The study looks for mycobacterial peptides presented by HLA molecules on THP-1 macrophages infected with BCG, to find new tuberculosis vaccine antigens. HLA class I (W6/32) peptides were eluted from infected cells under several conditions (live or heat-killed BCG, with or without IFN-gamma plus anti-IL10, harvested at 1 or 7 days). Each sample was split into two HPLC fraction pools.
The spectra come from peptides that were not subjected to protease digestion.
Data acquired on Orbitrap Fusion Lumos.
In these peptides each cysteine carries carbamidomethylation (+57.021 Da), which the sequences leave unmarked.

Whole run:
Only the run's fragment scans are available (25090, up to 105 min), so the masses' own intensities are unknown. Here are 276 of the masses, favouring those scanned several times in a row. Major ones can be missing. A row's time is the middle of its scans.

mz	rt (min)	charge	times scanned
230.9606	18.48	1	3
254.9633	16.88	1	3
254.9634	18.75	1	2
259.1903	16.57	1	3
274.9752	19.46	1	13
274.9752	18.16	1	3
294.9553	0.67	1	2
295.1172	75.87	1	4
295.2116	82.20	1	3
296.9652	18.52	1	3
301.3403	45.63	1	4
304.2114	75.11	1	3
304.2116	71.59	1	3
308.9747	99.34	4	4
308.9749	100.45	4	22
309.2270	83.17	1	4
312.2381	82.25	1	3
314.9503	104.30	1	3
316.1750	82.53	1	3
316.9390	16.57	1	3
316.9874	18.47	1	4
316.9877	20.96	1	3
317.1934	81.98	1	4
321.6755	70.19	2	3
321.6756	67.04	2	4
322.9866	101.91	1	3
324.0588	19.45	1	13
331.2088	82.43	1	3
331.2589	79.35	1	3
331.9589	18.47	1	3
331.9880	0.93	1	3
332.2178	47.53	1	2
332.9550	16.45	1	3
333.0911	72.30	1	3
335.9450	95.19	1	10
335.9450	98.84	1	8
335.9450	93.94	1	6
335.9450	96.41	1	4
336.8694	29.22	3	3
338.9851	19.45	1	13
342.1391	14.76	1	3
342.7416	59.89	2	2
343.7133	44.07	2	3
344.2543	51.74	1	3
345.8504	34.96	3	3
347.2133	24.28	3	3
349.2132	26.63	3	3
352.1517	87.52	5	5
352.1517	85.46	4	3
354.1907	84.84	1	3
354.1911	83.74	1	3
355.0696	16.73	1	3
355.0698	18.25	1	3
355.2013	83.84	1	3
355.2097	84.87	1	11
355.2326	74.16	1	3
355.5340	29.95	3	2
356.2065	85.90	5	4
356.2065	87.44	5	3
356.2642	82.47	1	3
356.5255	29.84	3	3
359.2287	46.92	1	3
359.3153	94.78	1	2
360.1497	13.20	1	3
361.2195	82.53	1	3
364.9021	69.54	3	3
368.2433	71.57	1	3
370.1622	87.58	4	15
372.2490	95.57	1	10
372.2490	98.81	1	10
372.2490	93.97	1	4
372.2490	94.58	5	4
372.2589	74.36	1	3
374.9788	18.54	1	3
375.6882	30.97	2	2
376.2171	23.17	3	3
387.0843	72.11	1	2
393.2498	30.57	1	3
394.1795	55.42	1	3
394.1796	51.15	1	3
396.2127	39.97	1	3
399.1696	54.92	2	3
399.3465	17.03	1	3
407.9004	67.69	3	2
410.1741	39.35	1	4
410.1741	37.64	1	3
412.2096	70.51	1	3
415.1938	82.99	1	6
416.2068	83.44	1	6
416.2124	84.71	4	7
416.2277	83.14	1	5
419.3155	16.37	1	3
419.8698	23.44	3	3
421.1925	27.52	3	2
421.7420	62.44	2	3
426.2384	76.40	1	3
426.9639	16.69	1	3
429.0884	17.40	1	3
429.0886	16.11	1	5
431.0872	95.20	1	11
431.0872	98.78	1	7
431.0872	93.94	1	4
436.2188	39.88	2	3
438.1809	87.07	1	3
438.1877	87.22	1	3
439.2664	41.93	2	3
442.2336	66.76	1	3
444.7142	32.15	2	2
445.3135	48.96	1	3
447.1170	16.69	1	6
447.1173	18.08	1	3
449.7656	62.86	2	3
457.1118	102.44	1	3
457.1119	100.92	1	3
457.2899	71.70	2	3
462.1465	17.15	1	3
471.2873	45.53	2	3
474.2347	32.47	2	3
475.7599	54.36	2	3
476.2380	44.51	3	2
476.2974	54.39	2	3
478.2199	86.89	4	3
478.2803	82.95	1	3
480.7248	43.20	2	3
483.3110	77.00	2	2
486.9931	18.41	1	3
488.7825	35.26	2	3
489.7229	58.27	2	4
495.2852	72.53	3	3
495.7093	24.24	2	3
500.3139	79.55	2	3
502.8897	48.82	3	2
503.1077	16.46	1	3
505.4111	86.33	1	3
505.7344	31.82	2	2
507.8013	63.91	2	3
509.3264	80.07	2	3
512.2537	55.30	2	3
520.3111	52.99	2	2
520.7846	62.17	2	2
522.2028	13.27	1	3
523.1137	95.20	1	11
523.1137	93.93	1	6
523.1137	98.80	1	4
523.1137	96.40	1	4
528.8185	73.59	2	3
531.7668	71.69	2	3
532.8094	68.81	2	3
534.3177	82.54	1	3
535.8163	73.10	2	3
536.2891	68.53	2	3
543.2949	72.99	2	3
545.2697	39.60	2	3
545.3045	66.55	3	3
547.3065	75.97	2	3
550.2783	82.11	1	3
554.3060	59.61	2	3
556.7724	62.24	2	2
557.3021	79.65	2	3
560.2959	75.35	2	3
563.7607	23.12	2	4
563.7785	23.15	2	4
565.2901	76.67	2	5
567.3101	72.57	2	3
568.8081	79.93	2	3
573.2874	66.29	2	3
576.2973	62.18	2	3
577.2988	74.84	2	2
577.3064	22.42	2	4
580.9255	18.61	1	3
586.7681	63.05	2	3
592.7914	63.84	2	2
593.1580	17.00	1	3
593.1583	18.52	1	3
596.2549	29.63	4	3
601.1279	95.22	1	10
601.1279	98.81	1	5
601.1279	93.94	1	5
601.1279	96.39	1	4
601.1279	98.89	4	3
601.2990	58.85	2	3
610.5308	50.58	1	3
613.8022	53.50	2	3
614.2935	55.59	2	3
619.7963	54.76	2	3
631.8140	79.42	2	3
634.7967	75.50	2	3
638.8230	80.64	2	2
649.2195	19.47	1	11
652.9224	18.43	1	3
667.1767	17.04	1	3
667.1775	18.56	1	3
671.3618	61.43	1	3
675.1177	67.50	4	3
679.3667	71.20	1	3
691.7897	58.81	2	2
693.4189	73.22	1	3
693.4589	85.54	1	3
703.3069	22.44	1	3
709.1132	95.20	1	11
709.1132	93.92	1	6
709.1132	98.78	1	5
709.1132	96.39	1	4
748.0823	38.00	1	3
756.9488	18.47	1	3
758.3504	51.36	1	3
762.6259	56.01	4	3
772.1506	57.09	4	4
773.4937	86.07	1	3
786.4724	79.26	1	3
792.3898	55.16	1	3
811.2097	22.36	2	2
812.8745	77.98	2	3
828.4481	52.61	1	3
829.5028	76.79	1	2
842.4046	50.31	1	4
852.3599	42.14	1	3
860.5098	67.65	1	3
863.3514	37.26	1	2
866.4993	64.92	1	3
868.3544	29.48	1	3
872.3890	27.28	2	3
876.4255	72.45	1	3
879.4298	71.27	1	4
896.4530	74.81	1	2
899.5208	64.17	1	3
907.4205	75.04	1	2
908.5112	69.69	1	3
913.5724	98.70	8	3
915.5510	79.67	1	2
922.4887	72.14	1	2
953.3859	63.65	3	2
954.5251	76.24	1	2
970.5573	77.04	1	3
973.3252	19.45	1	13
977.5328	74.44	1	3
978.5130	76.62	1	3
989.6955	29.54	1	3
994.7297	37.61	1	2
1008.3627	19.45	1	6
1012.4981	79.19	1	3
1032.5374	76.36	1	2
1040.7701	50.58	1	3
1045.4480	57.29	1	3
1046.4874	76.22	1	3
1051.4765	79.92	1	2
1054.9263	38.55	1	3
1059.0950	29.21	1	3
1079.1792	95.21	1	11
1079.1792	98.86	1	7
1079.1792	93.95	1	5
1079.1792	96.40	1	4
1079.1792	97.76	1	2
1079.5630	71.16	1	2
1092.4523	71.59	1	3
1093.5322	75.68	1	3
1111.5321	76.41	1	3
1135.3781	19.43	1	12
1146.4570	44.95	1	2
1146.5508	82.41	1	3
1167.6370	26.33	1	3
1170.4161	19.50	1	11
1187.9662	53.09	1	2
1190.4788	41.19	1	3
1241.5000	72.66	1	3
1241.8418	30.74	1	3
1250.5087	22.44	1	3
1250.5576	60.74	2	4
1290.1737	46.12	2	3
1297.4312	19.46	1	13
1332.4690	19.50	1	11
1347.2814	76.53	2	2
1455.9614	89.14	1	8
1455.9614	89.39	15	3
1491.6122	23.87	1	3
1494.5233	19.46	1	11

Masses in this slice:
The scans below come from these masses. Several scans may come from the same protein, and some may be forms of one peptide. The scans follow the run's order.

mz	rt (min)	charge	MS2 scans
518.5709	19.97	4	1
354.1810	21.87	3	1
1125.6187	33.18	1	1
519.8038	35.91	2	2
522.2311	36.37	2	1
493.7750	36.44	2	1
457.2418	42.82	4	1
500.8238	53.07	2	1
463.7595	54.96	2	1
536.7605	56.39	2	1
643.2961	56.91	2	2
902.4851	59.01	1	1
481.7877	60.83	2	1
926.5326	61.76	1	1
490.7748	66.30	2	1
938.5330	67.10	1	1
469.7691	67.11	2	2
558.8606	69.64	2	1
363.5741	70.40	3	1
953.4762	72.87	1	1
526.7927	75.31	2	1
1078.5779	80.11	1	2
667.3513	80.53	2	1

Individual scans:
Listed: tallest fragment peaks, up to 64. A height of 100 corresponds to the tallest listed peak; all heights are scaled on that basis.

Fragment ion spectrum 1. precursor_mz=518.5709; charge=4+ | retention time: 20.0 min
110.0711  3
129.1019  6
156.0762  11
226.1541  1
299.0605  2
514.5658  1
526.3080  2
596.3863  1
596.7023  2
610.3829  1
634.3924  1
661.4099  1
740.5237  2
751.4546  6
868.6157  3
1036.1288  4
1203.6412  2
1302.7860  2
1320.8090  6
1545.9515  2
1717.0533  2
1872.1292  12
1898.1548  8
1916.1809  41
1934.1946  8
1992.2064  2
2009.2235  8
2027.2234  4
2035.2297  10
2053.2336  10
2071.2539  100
Ion assignments: none made
Interpretation: not identified

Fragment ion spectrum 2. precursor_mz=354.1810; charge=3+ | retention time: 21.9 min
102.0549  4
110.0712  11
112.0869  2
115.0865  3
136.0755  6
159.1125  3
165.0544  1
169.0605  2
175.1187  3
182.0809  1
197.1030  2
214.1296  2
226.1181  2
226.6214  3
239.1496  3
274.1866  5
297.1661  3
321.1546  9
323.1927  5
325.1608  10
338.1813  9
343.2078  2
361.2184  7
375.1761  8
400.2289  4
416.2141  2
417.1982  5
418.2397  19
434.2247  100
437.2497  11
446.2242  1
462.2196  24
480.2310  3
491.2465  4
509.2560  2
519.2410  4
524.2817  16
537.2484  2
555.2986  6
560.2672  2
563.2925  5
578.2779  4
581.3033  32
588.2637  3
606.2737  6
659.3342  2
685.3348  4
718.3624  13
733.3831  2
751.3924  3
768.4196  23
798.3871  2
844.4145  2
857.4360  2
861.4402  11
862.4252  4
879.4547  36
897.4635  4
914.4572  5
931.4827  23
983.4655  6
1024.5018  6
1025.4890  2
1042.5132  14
Ion assignments: y1 +Y at 182.08 | y2 +R at 338.18 | y3 +V at 437.25 | y4 +S at 524.28 | y5 +G at 581.30 | y6 +H at 718.36 | y8 +GR at 931.48 | b4 at 480.23 | b5 +G at 537.25 | b8 +SVR at 879.45 | y2-NH3 at 321.15 | y5-H2O at 563.29 | y7-NH3 at 857.44 | y8-NH3 at 914.46 | b2-H2O at 169.06 | b3-H2O at 325.16 | b4-H2O at 462.22 | b5-H2O at 519.24 | b6-H2O at 606.27 | b8-H2O at 861.44 | b8-NH3 at 862.43 | a1 at 102.05 | a5 at 509.26 | int. GR at 214.13 | int. SVR at 343.21 | int. GSVR at 400.23 | H immonium at 110.07 | R-NH3 immonium at 112.09 | Y immonium at 136.08
Interpretation: EGRHGSVRY
Estimated confidence: secure, 99%
Alternative assignments: nothing close

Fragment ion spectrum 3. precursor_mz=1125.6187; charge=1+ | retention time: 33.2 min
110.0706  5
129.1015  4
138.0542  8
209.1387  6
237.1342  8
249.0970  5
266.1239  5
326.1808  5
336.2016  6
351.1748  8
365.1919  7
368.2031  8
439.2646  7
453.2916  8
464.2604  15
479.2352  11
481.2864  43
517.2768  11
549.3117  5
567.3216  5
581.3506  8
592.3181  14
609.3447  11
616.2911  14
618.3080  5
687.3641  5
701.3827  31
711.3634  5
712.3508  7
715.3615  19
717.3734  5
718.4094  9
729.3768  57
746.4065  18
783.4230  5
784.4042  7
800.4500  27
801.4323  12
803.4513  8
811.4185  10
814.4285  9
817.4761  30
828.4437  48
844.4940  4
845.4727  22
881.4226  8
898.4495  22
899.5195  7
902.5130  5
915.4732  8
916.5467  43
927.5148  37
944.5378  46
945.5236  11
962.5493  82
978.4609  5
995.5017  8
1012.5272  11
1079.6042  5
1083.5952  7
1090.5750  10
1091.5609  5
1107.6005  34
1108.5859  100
Ion assignments: y4 at 517.28 | y6 +RQ at 801.43 | y7 +N at 915.47 | y8 +P at 1012.53 | b4 at 481.29 | b5 +Q at 609.34 | b6 +H at 746.41 | b7 +V at 845.47 | b8 +V at 944.54 | y6-NH3 at 784.40 | y7-NH3 at 898.45 | y8-NH3 at 995.50 | b4-NH3 at 464.26 | b5-NH3 at 592.32 | b6-NH3 at 729.38 | b7-NH3 at 828.44 | b8-NH3 at 927.51 | a4 at 453.29 | a5 at 581.35 | a6 at 718.41 | a7 at 817.48 | a8 at 916.55 | prec-H2O at 1107.60 | prec-NH3 at 1108.59 | int. HV-CO at 209.14 | int. HV at 237.13 | int. QH at 266.12 | int. HVV at 336.20 | int. QHV at 365.19 | int. PNR at 368.20 | H immonium at 110.07
Interpretation: LPNRQHVVY
Estimated confidence: secure, 99%
Alternative assignments: nothing close

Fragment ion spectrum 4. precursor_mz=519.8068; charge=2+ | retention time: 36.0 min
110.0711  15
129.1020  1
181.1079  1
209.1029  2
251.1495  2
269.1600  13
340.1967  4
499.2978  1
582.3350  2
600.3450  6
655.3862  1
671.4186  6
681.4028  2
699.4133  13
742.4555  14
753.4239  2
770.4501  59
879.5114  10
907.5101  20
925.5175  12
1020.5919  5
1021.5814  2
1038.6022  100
Ion assignments: y2 +HL at 269.16 | y3 +A at 340.20 | b4 at 499.30 | b5 +T at 600.35 | b6 +V at 699.41 | b7 +A at 770.45 | b8 +H at 907.51 | y2-H2O at 251.15 | b5-H2O at 582.34 | b6-H2O at 681.40 | b7-NH3 at 753.42 | a6 at 671.42 | a7 at 742.46 | a8 at 879.51 | prec at 1038.60 | int. AH-CO at 181.11 | int. AH at 209.10 | H immonium at 110.07
Interpretation: RLTQTVAHL
Estimated confidence: secure, 99%
Alternative assignments: nothing close

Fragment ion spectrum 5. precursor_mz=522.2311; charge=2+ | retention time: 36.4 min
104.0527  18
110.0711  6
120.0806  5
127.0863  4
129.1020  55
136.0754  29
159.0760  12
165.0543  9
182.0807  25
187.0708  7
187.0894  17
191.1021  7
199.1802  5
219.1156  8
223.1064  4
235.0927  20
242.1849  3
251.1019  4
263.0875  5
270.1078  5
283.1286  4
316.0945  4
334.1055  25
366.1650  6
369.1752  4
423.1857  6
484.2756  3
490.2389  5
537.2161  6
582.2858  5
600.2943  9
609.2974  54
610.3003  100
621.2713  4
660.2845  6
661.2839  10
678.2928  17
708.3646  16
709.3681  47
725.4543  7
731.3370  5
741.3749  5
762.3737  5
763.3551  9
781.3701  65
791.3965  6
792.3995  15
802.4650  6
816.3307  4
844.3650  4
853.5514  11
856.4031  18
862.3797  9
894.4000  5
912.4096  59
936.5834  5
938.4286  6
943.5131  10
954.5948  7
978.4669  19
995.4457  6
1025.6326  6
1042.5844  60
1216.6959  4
Ion assignments: y1 +Y at 182.08 | y3 +PS at 366.17 | y4 +G at 423.19 | y7 +KTE at 781.37 | y8 +M at 912.41 | b2 +MM at 263.09 | b5 +KTE at 621.27 | b6 +G at 678.29 | b8 +PS at 862.38 | y2-H2O at 251.10 | y7-H2O at 763.36 | y8-H2O at 894.40 | b6-H2O at 660.28 | b8-H2O at 844.37 | a2 at 235.09 | M immonium at 104.05 | Y immonium at 136.08
Interpretation: MMKTEGPSY
Estimated confidence: secure, 99%
Alternative assignments: nothing close
Likely also present: KLIQELKTA (2+, m/z 522.33): y2 at 191.10 | b2 at 242.18 | b6 at 725.45 | y7 at 802.47 | b7 at 853.55 | b8 at 954.59

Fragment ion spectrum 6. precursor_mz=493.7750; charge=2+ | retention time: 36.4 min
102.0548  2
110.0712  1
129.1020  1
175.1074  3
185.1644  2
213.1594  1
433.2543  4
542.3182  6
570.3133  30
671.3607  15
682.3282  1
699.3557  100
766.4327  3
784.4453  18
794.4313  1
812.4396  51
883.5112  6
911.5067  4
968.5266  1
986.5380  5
Ion assignments: y2 +VG at 175.11 | b3 +RLY at 433.25 | b4 +H at 570.31 | b5 +E at 699.36 | b6 +L at 812.44 | b7 +V at 911.51 | b5-NH3 at 682.33 | b6-H2O at 794.43 | a4 at 542.32 | a5 at 671.36 | a6 at 784.45 | a7 at 883.51 | prec at 986.54 | int. LV-CO at 185.16 | int. LV at 213.16 | E immonium at 102.05 | H immonium at 110.07
Interpretation: RLYHELVG
Estimated confidence: probable, 85%
Alternative assignments: LNRWELVG (outside chance, 5%)
The evidence is split between these peptides.

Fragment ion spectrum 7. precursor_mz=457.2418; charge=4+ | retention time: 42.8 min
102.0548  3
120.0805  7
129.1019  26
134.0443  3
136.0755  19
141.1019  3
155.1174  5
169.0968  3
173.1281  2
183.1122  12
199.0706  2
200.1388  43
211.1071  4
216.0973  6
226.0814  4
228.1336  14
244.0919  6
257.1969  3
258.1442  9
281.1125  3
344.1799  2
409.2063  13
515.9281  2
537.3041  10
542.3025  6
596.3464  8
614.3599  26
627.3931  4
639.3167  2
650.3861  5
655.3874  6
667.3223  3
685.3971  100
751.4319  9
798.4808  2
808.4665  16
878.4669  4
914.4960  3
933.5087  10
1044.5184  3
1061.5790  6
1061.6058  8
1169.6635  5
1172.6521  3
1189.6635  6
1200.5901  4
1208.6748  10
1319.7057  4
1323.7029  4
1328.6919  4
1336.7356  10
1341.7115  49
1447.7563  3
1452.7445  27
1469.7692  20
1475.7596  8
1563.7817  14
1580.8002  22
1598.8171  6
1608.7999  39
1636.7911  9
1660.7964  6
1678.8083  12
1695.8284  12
Ion assignments: y1 +D at 134.04 | y2 +F at 281.11 | y3 +K at 409.21 | y4 +K at 537.30 | y5 +L at 650.39 | y6 +T at 751.43 | y7 +Y at 914.50 | y9 +RV at 1169.66 | y11 +GD at 1341.71 | y12 +Q at 1469.77 | y13 +E at 1598.82 | b2 +LN at 228.13 | y11-H2O at 1323.70 | y12-NH3 at 1452.74 | y13-H2O at 1580.80 | y14-NH3 at 1695.83 | b2-NH3 at 211.11 | a2 at 200.14 | E immonium at 102.05 | F immonium at 120.08 | Y immonium at 136.08
Interpretation: LNEQGDRVYTLKKFD
Estimated confidence: secure, 99%
Alternative assignments: nothing close
Likely also present: NLASRIPAA (2+, m/z 456.77): y3 at 258.14 | b5 at 542.30 | y6 at 614.36 | b6 at 655.39 | y7 at 685.40 | y8 at 798.48

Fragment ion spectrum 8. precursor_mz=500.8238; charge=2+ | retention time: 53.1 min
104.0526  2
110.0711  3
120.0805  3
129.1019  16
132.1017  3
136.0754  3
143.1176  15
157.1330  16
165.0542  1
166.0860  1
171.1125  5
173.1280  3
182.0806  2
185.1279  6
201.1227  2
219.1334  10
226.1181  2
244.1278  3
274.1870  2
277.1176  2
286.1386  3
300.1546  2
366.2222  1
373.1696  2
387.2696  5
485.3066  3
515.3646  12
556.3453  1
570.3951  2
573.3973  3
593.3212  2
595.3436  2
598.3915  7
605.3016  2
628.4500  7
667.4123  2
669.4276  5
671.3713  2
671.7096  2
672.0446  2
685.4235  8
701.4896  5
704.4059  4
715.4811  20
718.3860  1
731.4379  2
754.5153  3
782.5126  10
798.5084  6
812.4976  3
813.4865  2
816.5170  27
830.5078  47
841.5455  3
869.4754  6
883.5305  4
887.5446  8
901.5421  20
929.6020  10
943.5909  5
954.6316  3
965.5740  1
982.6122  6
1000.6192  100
Ion assignments: y1 +L at 132.10 | y2 +S at 219.13 | y5 +KLL at 573.40 | y6 +K at 701.49 | y7 +D at 816.52 | y8 +L at 929.60 | b2 +AL at 185.13 | b3 +D at 300.15 | b5 +KK at 556.35 | b6 +L at 669.43 | b7 +L at 782.51 | y2-H2O at 201.12 | y7-H2O at 798.51 | a2 at 157.13 | a7 at 754.52 | int. LDKK at 485.31
Interpretation: ALDKKLLSL
Estimated confidence: secure, 99%
Alternative assignments: nothing close

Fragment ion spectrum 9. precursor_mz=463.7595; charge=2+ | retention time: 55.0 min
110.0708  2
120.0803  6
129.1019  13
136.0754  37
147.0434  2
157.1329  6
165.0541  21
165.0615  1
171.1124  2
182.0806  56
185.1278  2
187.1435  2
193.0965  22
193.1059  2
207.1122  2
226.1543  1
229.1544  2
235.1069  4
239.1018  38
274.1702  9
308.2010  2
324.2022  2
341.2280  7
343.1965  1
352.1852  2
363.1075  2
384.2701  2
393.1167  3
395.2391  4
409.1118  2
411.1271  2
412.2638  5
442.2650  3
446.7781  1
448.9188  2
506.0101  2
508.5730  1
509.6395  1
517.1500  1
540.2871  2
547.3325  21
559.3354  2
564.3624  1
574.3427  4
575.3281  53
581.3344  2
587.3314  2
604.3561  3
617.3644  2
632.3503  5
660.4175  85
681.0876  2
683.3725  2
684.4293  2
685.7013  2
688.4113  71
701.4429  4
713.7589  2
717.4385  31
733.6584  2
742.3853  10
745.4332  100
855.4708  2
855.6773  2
Ion assignments: y1 +Y at 182.08 | y2 +G at 239.10 | y3 +L at 352.19 | y6 +RAY at 742.39 | y7 +L at 855.47 | b2 +AL at 185.13 | b3 +R at 341.23 | b4 +A at 412.26 | b5 +Y at 575.33 | b6 +L at 688.41 | b7 +G at 745.43 | b3-NH3 at 324.20 | b4-NH3 at 395.24 | a2 at 157.13 | a4 at 384.27 | a5 at 547.33 | a6 at 660.42 | a7 at 717.44 | int. LG at 171.11 | int. AY-CO at 207.11 | int. AY at 235.11 | Y immonium at 136.08
Interpretation: ALRAYLGY
Estimated confidence: secure, 99%
Alternative assignments: nothing close

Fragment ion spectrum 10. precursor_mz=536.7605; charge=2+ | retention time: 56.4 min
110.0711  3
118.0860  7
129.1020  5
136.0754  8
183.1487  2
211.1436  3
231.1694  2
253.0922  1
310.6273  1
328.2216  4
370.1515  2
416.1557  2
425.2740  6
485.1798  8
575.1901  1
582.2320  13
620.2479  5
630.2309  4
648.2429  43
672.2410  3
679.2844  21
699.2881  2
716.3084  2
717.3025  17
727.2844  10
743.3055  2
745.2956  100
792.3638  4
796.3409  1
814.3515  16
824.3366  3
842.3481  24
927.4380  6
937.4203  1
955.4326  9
Ion assignments: y1 +V at 118.09 | y2 +L at 231.17 | y3 +P at 328.22 | y4 +P at 425.27 | b3 +TMH at 370.15 | b4 +D at 485.18 | b5 +Y at 648.24 | b6 +P at 745.30 | b7 +P at 842.35 | b8 +L at 955.43 | b5-H2O at 630.23 | b6-H2O at 727.28 | b7-H2O at 824.34 | b8-H2O at 937.42 | a5 at 620.25 | a6 at 717.30 | a7 at 814.35 | a8 at 927.44 | int. PL-CO at 183.15 | int. PL at 211.14 | int. HD at 253.09 | int. HDY at 416.16 | H immonium at 110.07 | Y immonium at 136.08
Interpretation: TMHDYPPLV
Estimated confidence: secure, 99%
Alternative assignments: nothing close

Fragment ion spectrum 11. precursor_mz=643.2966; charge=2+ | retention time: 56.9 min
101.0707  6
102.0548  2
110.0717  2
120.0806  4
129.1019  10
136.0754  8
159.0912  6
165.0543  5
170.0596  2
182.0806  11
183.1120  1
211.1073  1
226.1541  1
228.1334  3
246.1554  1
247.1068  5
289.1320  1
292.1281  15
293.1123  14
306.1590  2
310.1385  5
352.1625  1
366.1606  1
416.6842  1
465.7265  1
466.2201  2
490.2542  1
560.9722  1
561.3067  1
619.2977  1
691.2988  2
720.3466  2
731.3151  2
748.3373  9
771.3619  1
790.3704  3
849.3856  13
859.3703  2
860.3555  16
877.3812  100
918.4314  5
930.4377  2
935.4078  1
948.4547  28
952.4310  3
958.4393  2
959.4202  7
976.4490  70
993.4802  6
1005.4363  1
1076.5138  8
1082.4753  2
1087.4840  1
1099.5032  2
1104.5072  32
Ion assignments: y1 +Y at 182.08 | y2 +Q at 310.14 | y7 at 952.43 | y8 +F at 1099.50 | b3 +WFR at 490.25 | b4 +E at 619.30 | b5 +E at 748.34 | b6 +E at 877.38 | b7 +V at 976.45 | b8 +Q at 1104.51 | y2-H2O at 292.13 | y2-NH3 at 293.11 | y7-NH3 at 935.41 | y8-NH3 at 1082.48 | b5-NH3 at 731.32 | b5-NH3^2 at 366.16 | b6-H2O at 859.37 | b6-NH3 at 860.36 | b7-H2O at 958.44 | b7-NH3 at 959.42 | b8-NH3 at 1087.48 | a2 at 306.16 | a5 at 720.35 | a6 at 849.39 | a7 at 948.45 | a8 at 1076.51 | int. VQ at 228.13 | Q immonium at 101.07 | E immonium at 102.05 | F immonium at 120.08 | Y immonium at 136.08 | W immonium at 159.09
Interpretation: WFREEEVQY
Estimated confidence: secure, 99%
Alternative assignments: nothing close

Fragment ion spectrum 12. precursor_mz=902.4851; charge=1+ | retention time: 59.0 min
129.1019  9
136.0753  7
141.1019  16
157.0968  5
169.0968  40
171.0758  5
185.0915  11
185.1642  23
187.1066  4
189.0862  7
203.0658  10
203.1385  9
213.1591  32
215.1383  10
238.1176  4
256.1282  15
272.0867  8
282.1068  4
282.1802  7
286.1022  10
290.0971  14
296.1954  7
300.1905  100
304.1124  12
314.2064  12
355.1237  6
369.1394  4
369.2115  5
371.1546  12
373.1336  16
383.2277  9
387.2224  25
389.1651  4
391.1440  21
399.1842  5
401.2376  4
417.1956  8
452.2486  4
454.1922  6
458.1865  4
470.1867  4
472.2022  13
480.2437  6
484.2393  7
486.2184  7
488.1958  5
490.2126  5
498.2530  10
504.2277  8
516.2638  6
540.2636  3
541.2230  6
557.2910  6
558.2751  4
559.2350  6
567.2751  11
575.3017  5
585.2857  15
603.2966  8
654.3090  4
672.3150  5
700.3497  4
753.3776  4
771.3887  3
Ion assignments: y2 +AL at 203.14 | y3 +P at 300.19 | y4 +S at 387.22 | b2 +VL at 213.16 | b3 +T at 314.21 | b4 +S at 401.24 | b5 +D at 516.26 | b6 +S at 603.30 | b7 +P at 700.35 | b8 +A at 771.39 | y3-H2O at 282.18 | y4-H2O at 369.21 | y5-H2O at 484.24 | y7-H2O at 672.32 | b4-H2O at 383.23 | b5-H2O at 498.25 | b6-H2O at 585.29 | b8-H2O at 753.38 | a2 at 185.16 | a6 at 575.30 | int. PA-CO at 141.10 | int. SP-CO at 157.10 | int. PA at 169.10 | int. TS-H2O at 171.08 | int. SP at 185.09 | int. TS at 189.09 | int. SD at 203.07 | int. LT at 215.14 | int. SPA-H2O at 238.12 | int. SPA at 256.13 | int. SDS-H2O at 272.09 | int. TSD-H2O at 286.10 | int. SDS at 290.10 | int. TSD at 304.11 | int. DSPA at 371.15 | int. TSDS at 391.14 | int. LTSD at 417.20
Interpretation: VLTSDSPAL
Estimated confidence: secure, 99%
Alternative assignments: nothing close

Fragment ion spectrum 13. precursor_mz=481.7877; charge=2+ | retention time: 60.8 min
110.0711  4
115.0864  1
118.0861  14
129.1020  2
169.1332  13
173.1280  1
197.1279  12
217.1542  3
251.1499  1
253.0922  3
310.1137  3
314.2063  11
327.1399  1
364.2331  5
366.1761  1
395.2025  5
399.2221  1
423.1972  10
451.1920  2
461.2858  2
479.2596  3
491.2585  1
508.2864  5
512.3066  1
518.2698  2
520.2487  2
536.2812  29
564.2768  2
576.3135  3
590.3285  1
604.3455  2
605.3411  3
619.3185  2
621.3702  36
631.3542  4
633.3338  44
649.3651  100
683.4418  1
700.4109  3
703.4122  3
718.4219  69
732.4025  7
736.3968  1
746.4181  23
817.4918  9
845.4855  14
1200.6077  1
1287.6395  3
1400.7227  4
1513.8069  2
Ion assignments: y1 +V at 118.09 | y2 +V at 217.15 | y3 +P at 314.21 | y7 at 736.40 | b3 +LLH at 364.23 | b4 +D at 479.26 | b5 +G at 536.28 | b6 +I at 649.37 | b7 +P at 746.42 | b8 +V at 845.49 | b5-H2O at 518.27 | b6-H2O at 631.35 | a5 at 508.29 | a6 at 621.37 | a7 at 718.42 | a8 at 817.49 | int. PV-CO at 169.13 | int. PV at 197.13 | int. LH at 251.15 | int. HD at 253.09 | int. HDG at 310.11 | int. LHD at 366.18 | int. LHDG at 423.20 | H immonium at 110.07
Interpretation: LLHDGIPVV
Estimated confidence: secure, 99%
Alternative assignments: nothing close

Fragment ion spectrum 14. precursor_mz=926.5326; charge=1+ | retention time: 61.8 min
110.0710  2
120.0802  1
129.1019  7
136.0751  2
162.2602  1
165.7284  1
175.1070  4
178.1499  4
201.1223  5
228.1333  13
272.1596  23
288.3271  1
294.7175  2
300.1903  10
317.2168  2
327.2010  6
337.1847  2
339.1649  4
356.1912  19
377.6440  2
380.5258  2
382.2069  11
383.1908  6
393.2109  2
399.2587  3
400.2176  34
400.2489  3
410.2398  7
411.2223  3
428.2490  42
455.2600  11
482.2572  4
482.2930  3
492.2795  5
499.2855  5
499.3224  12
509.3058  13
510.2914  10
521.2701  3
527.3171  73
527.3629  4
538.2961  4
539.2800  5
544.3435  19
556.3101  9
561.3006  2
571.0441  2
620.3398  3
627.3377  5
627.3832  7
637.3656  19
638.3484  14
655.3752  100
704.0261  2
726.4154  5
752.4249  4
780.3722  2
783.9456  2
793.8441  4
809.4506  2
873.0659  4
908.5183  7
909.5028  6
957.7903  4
Ion assignments: y2 +GV at 175.11 | y3 +P at 272.16 | y4 +Q at 400.22 | y5 +V at 499.29 | y6 +Q at 627.34 | y7 +V at 726.42 | b2 +SL at 201.12 | b3 +V at 300.19 | b4 +Q at 428.25 | b5 +V at 527.32 | b6 +Q at 655.38 | b7 +P at 752.42 | b8 +G at 809.45 | y4-H2O at 382.21 | y4-NH3 at 383.19 | y5-NH3 at 482.26 | b4-H2O at 410.24 | b4-NH3 at 411.22 | b5-H2O at 509.31 | b5-NH3 at 510.29 | b6-H2O at 637.37 | b6-NH3 at 638.35 | a5 at 499.32 | a6 at 627.38 | prec-H2O at 908.52 | prec-NH3 at 909.50 | int. VQ at 228.13 | int. VQV at 327.20 | int. QVQ at 356.19 | int. VQVQ at 455.26
Interpretation: SLVQVQPGV
Estimated confidence: secure, 99%
Alternative assignments: nothing close

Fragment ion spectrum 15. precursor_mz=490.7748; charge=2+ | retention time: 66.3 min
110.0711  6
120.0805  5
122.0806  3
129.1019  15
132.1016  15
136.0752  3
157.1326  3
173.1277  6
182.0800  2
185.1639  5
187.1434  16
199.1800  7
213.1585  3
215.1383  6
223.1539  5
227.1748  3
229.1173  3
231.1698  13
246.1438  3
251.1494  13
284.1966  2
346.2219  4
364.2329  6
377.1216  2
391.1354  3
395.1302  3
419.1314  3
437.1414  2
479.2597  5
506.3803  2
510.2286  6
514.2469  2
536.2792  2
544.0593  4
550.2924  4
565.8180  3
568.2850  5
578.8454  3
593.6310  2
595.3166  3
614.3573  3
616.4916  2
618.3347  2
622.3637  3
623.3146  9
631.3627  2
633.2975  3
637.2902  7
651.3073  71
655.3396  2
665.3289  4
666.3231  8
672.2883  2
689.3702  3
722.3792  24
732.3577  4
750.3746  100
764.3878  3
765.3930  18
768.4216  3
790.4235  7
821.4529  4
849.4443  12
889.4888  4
Ion assignments: y1 +L at 132.10 | y2 +V at 231.17 | b2 +HL at 251.15 | b3 +I at 364.23 | b4 +D at 479.26 | b5 +G at 536.28 | b6 +D at 651.31 | b7 +V at 750.37 | b8 +V at 849.44 | y2-H2O at 213.16 | b3-H2O at 346.22 | b6-H2O at 633.30 | b7-H2O at 732.36 | a2 at 223.15 | a6 at 623.31 | a7 at 722.38 | a8 at 821.45 | int. LI-CO at 199.18 | int. LI at 227.17 | int. ID at 229.12 | H immonium at 110.07
Interpretation: HLIDGDVVL
Estimated confidence: secure, 99%
Alternative assignments: nothing close

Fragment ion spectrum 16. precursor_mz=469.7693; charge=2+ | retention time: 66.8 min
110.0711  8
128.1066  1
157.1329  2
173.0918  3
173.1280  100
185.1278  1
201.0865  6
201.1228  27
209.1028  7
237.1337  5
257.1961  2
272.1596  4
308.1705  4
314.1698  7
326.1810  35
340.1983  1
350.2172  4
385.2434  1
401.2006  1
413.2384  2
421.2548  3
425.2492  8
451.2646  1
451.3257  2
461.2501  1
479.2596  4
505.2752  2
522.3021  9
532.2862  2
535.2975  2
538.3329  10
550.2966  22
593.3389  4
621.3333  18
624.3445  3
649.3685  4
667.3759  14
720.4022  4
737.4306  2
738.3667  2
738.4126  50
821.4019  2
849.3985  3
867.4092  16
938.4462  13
Ion assignments: y3 +HAV at 326.18 | y4 +V at 425.25 | y5 +L at 538.33 | y6 +E at 667.38 | y7 +A at 738.41 | b2 +SL at 201.12 | b3 +A at 272.16 | b4 +E at 401.20 | y3-H2O at 308.17 | y6-H2O at 649.37 | y7-H2O at 720.40 | a2 at 173.13 | prec-NH3^2 at 461.25 | int. LA-CO at 157.13 | int. AE-CO at 173.09 | int. LA at 185.13 | int. AE at 201.09 | int. HA at 209.10 | int. VH at 237.13 | int. LAE at 314.17 | int. LVH at 350.22 | int. AELV at 413.24 | int. LVHA at 421.25 | int. ELVH at 479.26 | H immonium at 110.07
Interpretation: SLAELVHAV
Estimated confidence: secure, 99%
Alternative assignments: nothing close

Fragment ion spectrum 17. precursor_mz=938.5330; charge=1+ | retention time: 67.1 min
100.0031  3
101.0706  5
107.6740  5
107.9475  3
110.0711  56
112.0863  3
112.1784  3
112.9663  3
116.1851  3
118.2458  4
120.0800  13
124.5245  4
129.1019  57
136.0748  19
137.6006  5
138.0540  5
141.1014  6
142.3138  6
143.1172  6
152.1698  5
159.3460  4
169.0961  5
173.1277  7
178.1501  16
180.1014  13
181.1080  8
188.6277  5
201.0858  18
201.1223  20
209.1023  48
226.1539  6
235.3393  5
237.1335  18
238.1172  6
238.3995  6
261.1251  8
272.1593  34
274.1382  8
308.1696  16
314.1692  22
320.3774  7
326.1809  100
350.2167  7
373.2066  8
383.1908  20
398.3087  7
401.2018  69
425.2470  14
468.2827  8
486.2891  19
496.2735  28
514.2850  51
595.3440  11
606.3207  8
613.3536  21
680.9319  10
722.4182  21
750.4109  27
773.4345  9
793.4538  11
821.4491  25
The same neutral mass as scan 16, at another charge and at about the same time. Recurring here: that scan's b2, b3, b4, y3 and y4.
Ion assignments: y3 +HAV at 326.18 | y4 +V at 425.25 | b2 +SL at 201.12 | b3 +A at 272.16 | b4 +E at 401.20 | b5 +L at 514.29 | b6 +V at 613.35 | b7 +H at 750.41 | b8 +A at 821.45 | y3-H2O at 308.17 | b4-H2O at 383.19 | b5-H2O at 496.27 | b6-H2O at 595.34 | a2 at 173.13 | a4 at 373.21 | a5 at 486.29 | a7 at 722.42 | a8 at 793.45 | int. HA-CO at 181.11 | int. AE at 201.09 | int. HA at 209.10 | int. VH at 237.13 | int. LAE at 314.17 | int. LVH at 350.22 | H immonium at 110.07
Interpretation: SLAELVHAV
Estimated confidence: secure, 99%
Alternative assignments: nothing close

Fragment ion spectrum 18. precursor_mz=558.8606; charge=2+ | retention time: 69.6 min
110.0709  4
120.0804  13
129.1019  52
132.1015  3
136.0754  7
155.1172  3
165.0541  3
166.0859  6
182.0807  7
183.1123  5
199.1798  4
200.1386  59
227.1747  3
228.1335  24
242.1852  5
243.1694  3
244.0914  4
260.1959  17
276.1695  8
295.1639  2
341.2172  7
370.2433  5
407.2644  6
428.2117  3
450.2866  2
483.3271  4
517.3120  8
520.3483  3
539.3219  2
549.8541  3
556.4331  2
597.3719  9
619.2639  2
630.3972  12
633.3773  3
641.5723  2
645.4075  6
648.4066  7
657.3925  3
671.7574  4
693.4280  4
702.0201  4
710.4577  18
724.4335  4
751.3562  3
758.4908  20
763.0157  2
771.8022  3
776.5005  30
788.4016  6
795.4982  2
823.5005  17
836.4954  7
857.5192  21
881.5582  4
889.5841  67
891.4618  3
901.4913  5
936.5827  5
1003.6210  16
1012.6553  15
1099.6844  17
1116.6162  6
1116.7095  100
Ion assignments: y1 +L at 132.10 | y2 +K at 260.20 | y3 +F at 407.26 | y4 +I at 520.35 | y5 +Q at 648.41 | y6 +K at 776.50 | y7 +L at 889.58 | b2 +NI at 228.13 | b3 +L at 341.22 | b5 +KQ at 597.37 | b6 +I at 710.46 | b7 +F at 857.52 | y2-H2O at 242.19 | y2-NH3 at 243.17 | b6-NH3 at 693.43 | a2 at 200.14 | prec-H2O^2 at 549.85 | prec at 1116.71 | int. IL-CO at 199.18 | int. IL at 227.17 | int. FK at 276.17 | int. LKQ at 370.24 | int. ILKQ at 483.33 | int. KQIF at 517.31 | F immonium at 120.08
Interpretation: NILKQIFKL
Estimated confidence: secure, 99%
Alternative assignments: nothing close

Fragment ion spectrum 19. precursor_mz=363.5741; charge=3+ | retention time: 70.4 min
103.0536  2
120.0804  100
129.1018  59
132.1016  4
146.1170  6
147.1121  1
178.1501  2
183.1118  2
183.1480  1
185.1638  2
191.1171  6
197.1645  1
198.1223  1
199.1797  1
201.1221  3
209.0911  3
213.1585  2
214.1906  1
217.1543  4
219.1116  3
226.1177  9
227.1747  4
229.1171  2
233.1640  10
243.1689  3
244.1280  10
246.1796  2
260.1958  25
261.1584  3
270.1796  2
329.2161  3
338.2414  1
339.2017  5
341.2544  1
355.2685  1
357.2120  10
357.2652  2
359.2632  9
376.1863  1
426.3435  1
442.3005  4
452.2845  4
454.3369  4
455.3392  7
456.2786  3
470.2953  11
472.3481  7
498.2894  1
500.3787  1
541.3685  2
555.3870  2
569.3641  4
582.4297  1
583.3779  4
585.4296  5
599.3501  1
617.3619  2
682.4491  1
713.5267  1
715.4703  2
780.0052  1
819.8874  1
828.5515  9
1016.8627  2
Ion assignments: y1 +L at 132.10 | y2 +K at 260.20 | y3 +V at 359.26 | y4 +L at 472.35 | y5 +I at 585.43 | y6 +K at 713.53 | y6^2 at 357.27 | y7 +D at 828.55 | b2 +FL at 261.16 | b3 +D at 376.19 | b5 +KI at 617.36 | y2-NH3 at 243.17 | y3-H2O at 341.25 | y4-H2O at 454.34 | b4-NH3^2 at 244.13 | b5-H2O at 599.35 | b6-NH3^2 at 357.21 | a2 at 233.16 | int. LV-CO at 185.16 | int. IL-CO at 199.18 | int. LD-CO at 201.12 | int. LV at 213.16 | int. IL at 227.17 | int. LD at 229.12 | int. KIL at 355.27 | int. LDKI at 470.30 | F immonium at 120.08
Interpretation: FLDKILVKL
Estimated confidence: secure, 99%
Alternative assignments: nothing close

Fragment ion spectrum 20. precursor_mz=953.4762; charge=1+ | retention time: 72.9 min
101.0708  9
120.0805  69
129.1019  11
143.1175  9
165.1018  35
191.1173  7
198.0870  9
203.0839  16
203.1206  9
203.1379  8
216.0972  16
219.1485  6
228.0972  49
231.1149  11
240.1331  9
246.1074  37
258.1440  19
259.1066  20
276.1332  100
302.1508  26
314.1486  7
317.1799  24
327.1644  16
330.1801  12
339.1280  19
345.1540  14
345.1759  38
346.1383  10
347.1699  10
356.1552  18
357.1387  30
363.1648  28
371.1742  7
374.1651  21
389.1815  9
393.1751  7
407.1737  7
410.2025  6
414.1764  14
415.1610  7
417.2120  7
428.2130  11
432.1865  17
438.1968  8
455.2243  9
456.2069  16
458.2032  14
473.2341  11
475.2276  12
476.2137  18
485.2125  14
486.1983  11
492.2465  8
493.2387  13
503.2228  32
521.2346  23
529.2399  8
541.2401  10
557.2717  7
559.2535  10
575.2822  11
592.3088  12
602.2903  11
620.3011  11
Ion assignments: y2 +AL at 203.14 | b2 +FQ at 276.13 | b3 +S at 363.16 | b5 +SA at 521.23 | b6 +V at 620.30 | b4-H2O at 432.19 | b5-H2O at 503.22 | b6-H2O at 602.29 | a5 at 493.24 | a6 at 592.31 | int. SSA-H2O at 228.10 | int. SAV-H2O at 240.13 | int. SSA at 246.11 | int. SAV at 258.14 | int. AVM at 302.15 | int. SSAV at 345.18 | int. QSSA at 374.17 | int. SAVM at 389.18 | Q immonium at 101.07 | F immonium at 120.08
Interpretation: FQSSAVMAL
Estimated confidence: secure, 99%
Alternative assignments: nothing close

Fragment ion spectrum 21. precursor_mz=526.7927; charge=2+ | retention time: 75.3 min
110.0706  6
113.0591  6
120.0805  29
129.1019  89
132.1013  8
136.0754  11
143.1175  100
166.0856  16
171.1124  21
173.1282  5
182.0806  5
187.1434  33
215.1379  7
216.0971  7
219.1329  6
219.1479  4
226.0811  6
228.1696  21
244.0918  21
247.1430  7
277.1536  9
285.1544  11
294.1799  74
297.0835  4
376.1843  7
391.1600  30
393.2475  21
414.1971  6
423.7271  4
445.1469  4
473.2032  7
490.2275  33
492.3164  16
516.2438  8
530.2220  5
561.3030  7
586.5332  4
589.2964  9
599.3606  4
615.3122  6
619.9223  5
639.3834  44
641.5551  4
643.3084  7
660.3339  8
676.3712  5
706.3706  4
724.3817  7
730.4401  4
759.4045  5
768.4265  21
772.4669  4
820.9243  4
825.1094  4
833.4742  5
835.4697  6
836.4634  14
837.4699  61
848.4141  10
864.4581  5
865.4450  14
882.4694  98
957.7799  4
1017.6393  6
Ion assignments: y1 +F at 166.09 | y2 +K at 294.18 | y3 +V at 393.25 | y4 +V at 492.32 | y5 +F at 639.38 | y6 +E at 768.43 | y7 +N at 882.47 | b2 +GL at 171.11 | b3 +N at 285.15 | b4 +E at 414.20 | b6 +FV at 660.33 | b7 +V at 759.40 | y2-NH3 at 277.15 | y7-H2O at 864.46 | y7-NH3 at 865.45 | b6-NH3 at 643.31 | a2 at 143.12 | int. NE-CO at 216.10 | int. FV-CO at 219.15 | int. NE-H2O at 226.08 | int. VK at 228.17 | int. NE at 244.09 | int. FV at 247.14 | int. EFV at 376.18 | int. NEF at 391.16 | int. NEFV at 490.23 | F immonium at 120.08
Interpretation: GLNEFVVKF
Estimated confidence: secure, 99%
Alternative assignments: nothing close

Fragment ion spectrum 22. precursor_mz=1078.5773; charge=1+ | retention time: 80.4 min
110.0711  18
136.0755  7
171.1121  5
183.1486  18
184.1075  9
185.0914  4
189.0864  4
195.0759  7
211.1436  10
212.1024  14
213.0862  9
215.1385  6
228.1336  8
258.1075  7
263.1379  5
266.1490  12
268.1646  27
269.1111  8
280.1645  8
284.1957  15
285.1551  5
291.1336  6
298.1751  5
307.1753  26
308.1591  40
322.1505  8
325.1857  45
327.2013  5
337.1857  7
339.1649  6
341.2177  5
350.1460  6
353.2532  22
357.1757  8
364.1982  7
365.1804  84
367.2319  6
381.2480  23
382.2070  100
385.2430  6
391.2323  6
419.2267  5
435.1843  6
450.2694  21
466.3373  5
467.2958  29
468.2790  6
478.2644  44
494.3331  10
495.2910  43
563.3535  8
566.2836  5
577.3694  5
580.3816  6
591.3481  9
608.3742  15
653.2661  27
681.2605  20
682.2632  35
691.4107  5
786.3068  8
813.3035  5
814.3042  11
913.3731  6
Ion assignments: y2 +SY at 269.11 | b2 +NP at 212.10 | b3 +I at 325.19 | b4 +G at 382.21 | b5 +I at 495.29 | b6 +L at 608.37 | y5-H2O at 566.28 | b5-NH3 at 478.26 | b6-NH3 at 591.35 | b7-H2O at 691.41 | a2 at 184.11 | a5 at 467.30 | a6 at 580.38 | int. PIG at 268.16 | int. IGI at 284.20 | int. PIGI at 381.25 | int. GILT at 385.24 | int. PIGIL at 494.33 | Y immonium at 136.08
Interpretation: NPIGILTTSY
Estimated confidence: secure, 99%
Alternative assignments: nothing close

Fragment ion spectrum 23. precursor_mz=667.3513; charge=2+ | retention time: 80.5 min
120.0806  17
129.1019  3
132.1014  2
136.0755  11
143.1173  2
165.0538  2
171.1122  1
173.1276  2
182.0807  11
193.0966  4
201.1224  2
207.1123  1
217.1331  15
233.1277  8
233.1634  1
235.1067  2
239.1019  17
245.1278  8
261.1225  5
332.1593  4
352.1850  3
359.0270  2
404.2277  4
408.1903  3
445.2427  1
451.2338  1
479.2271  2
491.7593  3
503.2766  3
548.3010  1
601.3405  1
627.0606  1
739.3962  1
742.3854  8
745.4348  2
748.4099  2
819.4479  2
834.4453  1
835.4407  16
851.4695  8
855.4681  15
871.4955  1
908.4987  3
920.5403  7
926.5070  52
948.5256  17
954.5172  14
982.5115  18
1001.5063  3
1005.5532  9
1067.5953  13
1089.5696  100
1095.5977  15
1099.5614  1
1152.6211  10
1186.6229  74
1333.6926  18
Compared with scan 9, the neutral mass is about 407.18 Da heavier. Recurring here: scan 9's y1, y2, y3, y6 and y7. Moved by the same mass: scan 9's b3 to 748.41 (b6 here), b4 to 819.45 (b7 here), b5 to 982.51 (b8 here), b6 to 1095.60 (b9 here), b7 to 1152.62 (b10 here).
Ion assignments: y1 +Y at 182.08 | y2 +G at 239.10 | y3 +L at 352.19 | y6 +RAY at 742.39 | y7 +L at 855.47 | y8 +A at 926.51 | y9 +Y at 1089.57 | y10 +P at 1186.62 | b2 +FP at 245.13 | b3 +Y at 408.19 | b4 +A at 479.23 | b6 +LR at 748.41 | b7 +A at 819.45 | b8 +Y at 982.51 | b8^2 at 491.76 | b9 +L at 1095.60 | b9^2 at 548.30 | b10 +G at 1152.62 | a2 at 217.13 | a4 at 451.23 | a8 at 954.52 | a9 at 1067.60 | prec at 1333.69 | int. LG-CO at 143.12 | int. LG at 171.11 | int. YA-CO at 207.11 | int. PY-CO at 233.13 | int. YA at 235.11 | int. PY at 261.12 | int. PYA at 332.16 | int. PYAL at 445.24 | int. PYALR at 601.34 | F immonium at 120.08 | Y immonium at 136.08
Interpretation: FPYALRAYLGY
Estimated confidence: secure, 99%
Alternative assignments: nothing close

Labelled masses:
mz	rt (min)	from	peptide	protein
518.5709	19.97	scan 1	not assigned	-
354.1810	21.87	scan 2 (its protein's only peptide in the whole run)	EGRHGSVRY	ARRDC3 (rests on one peptide)
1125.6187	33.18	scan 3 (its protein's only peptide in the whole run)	LPNRQHVVY	ECM1 (rests on one peptide)
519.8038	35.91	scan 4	RLTQTVAHL	ISG15
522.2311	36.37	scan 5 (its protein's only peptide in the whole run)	MMKTEGPSY	CCNK (rests on one peptide)
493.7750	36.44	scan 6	RLYHELVG	ARHGAP45
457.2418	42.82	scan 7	LNEQGDRVYTLKKFD	NOP10
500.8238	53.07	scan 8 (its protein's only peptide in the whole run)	ALDKKLLSL	QPCT (rests on one peptide)
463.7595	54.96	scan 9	ALRAYLGY	CEBPB
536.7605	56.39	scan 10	TMHDYPPLV	ITPR1
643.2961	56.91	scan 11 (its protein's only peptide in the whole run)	WFREEEVQY	RIGI (rests on one peptide)
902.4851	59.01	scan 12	VLTSDSPAL	GPNMB
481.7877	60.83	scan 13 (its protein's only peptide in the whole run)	LLHDGIPVV	APAF1 (rests on one peptide)
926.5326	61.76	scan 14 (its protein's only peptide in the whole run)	SLVQVQPGV	BAG6 (rests on one peptide)
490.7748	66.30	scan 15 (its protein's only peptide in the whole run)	HLIDGDVVL	POLR3A (rests on one peptide)
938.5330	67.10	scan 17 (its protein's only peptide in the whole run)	SLAELVHAV	SESN1 (rests on one peptide)
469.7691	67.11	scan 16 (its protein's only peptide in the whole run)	SLAELVHAV	SESN1 (rests on one peptide)
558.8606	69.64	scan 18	NILKQIFKL	ITPR1
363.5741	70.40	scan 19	FLDKILVKL	PLCB2
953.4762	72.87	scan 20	FQSSAVMAL	H3C15 (or a close relative)
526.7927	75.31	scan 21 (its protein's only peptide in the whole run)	GLNEFVVKF	UBE2H (rests on one peptide)
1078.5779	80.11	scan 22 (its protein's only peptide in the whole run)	NPIGILTTSY	PPTC7 (rests on one peptide)
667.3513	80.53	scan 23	FPYALRAYLGY	CEBPB

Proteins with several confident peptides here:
- Scans 9 and 23: 2 peptides of CCAAT/enhancer-binding protein beta (CEBPB, P17676, Homo sapiens). These scans cover residues 203-213 of its 345 residues.
- Scans 10 and 18: 2 peptides of Inositol 1,4,5-trisphosphate-gated calcium channel ITPR1 (ITPR1, Q14643, Homo sapiens). These scans cover residues 514-522 and 1078-1086 of its 2758 residues.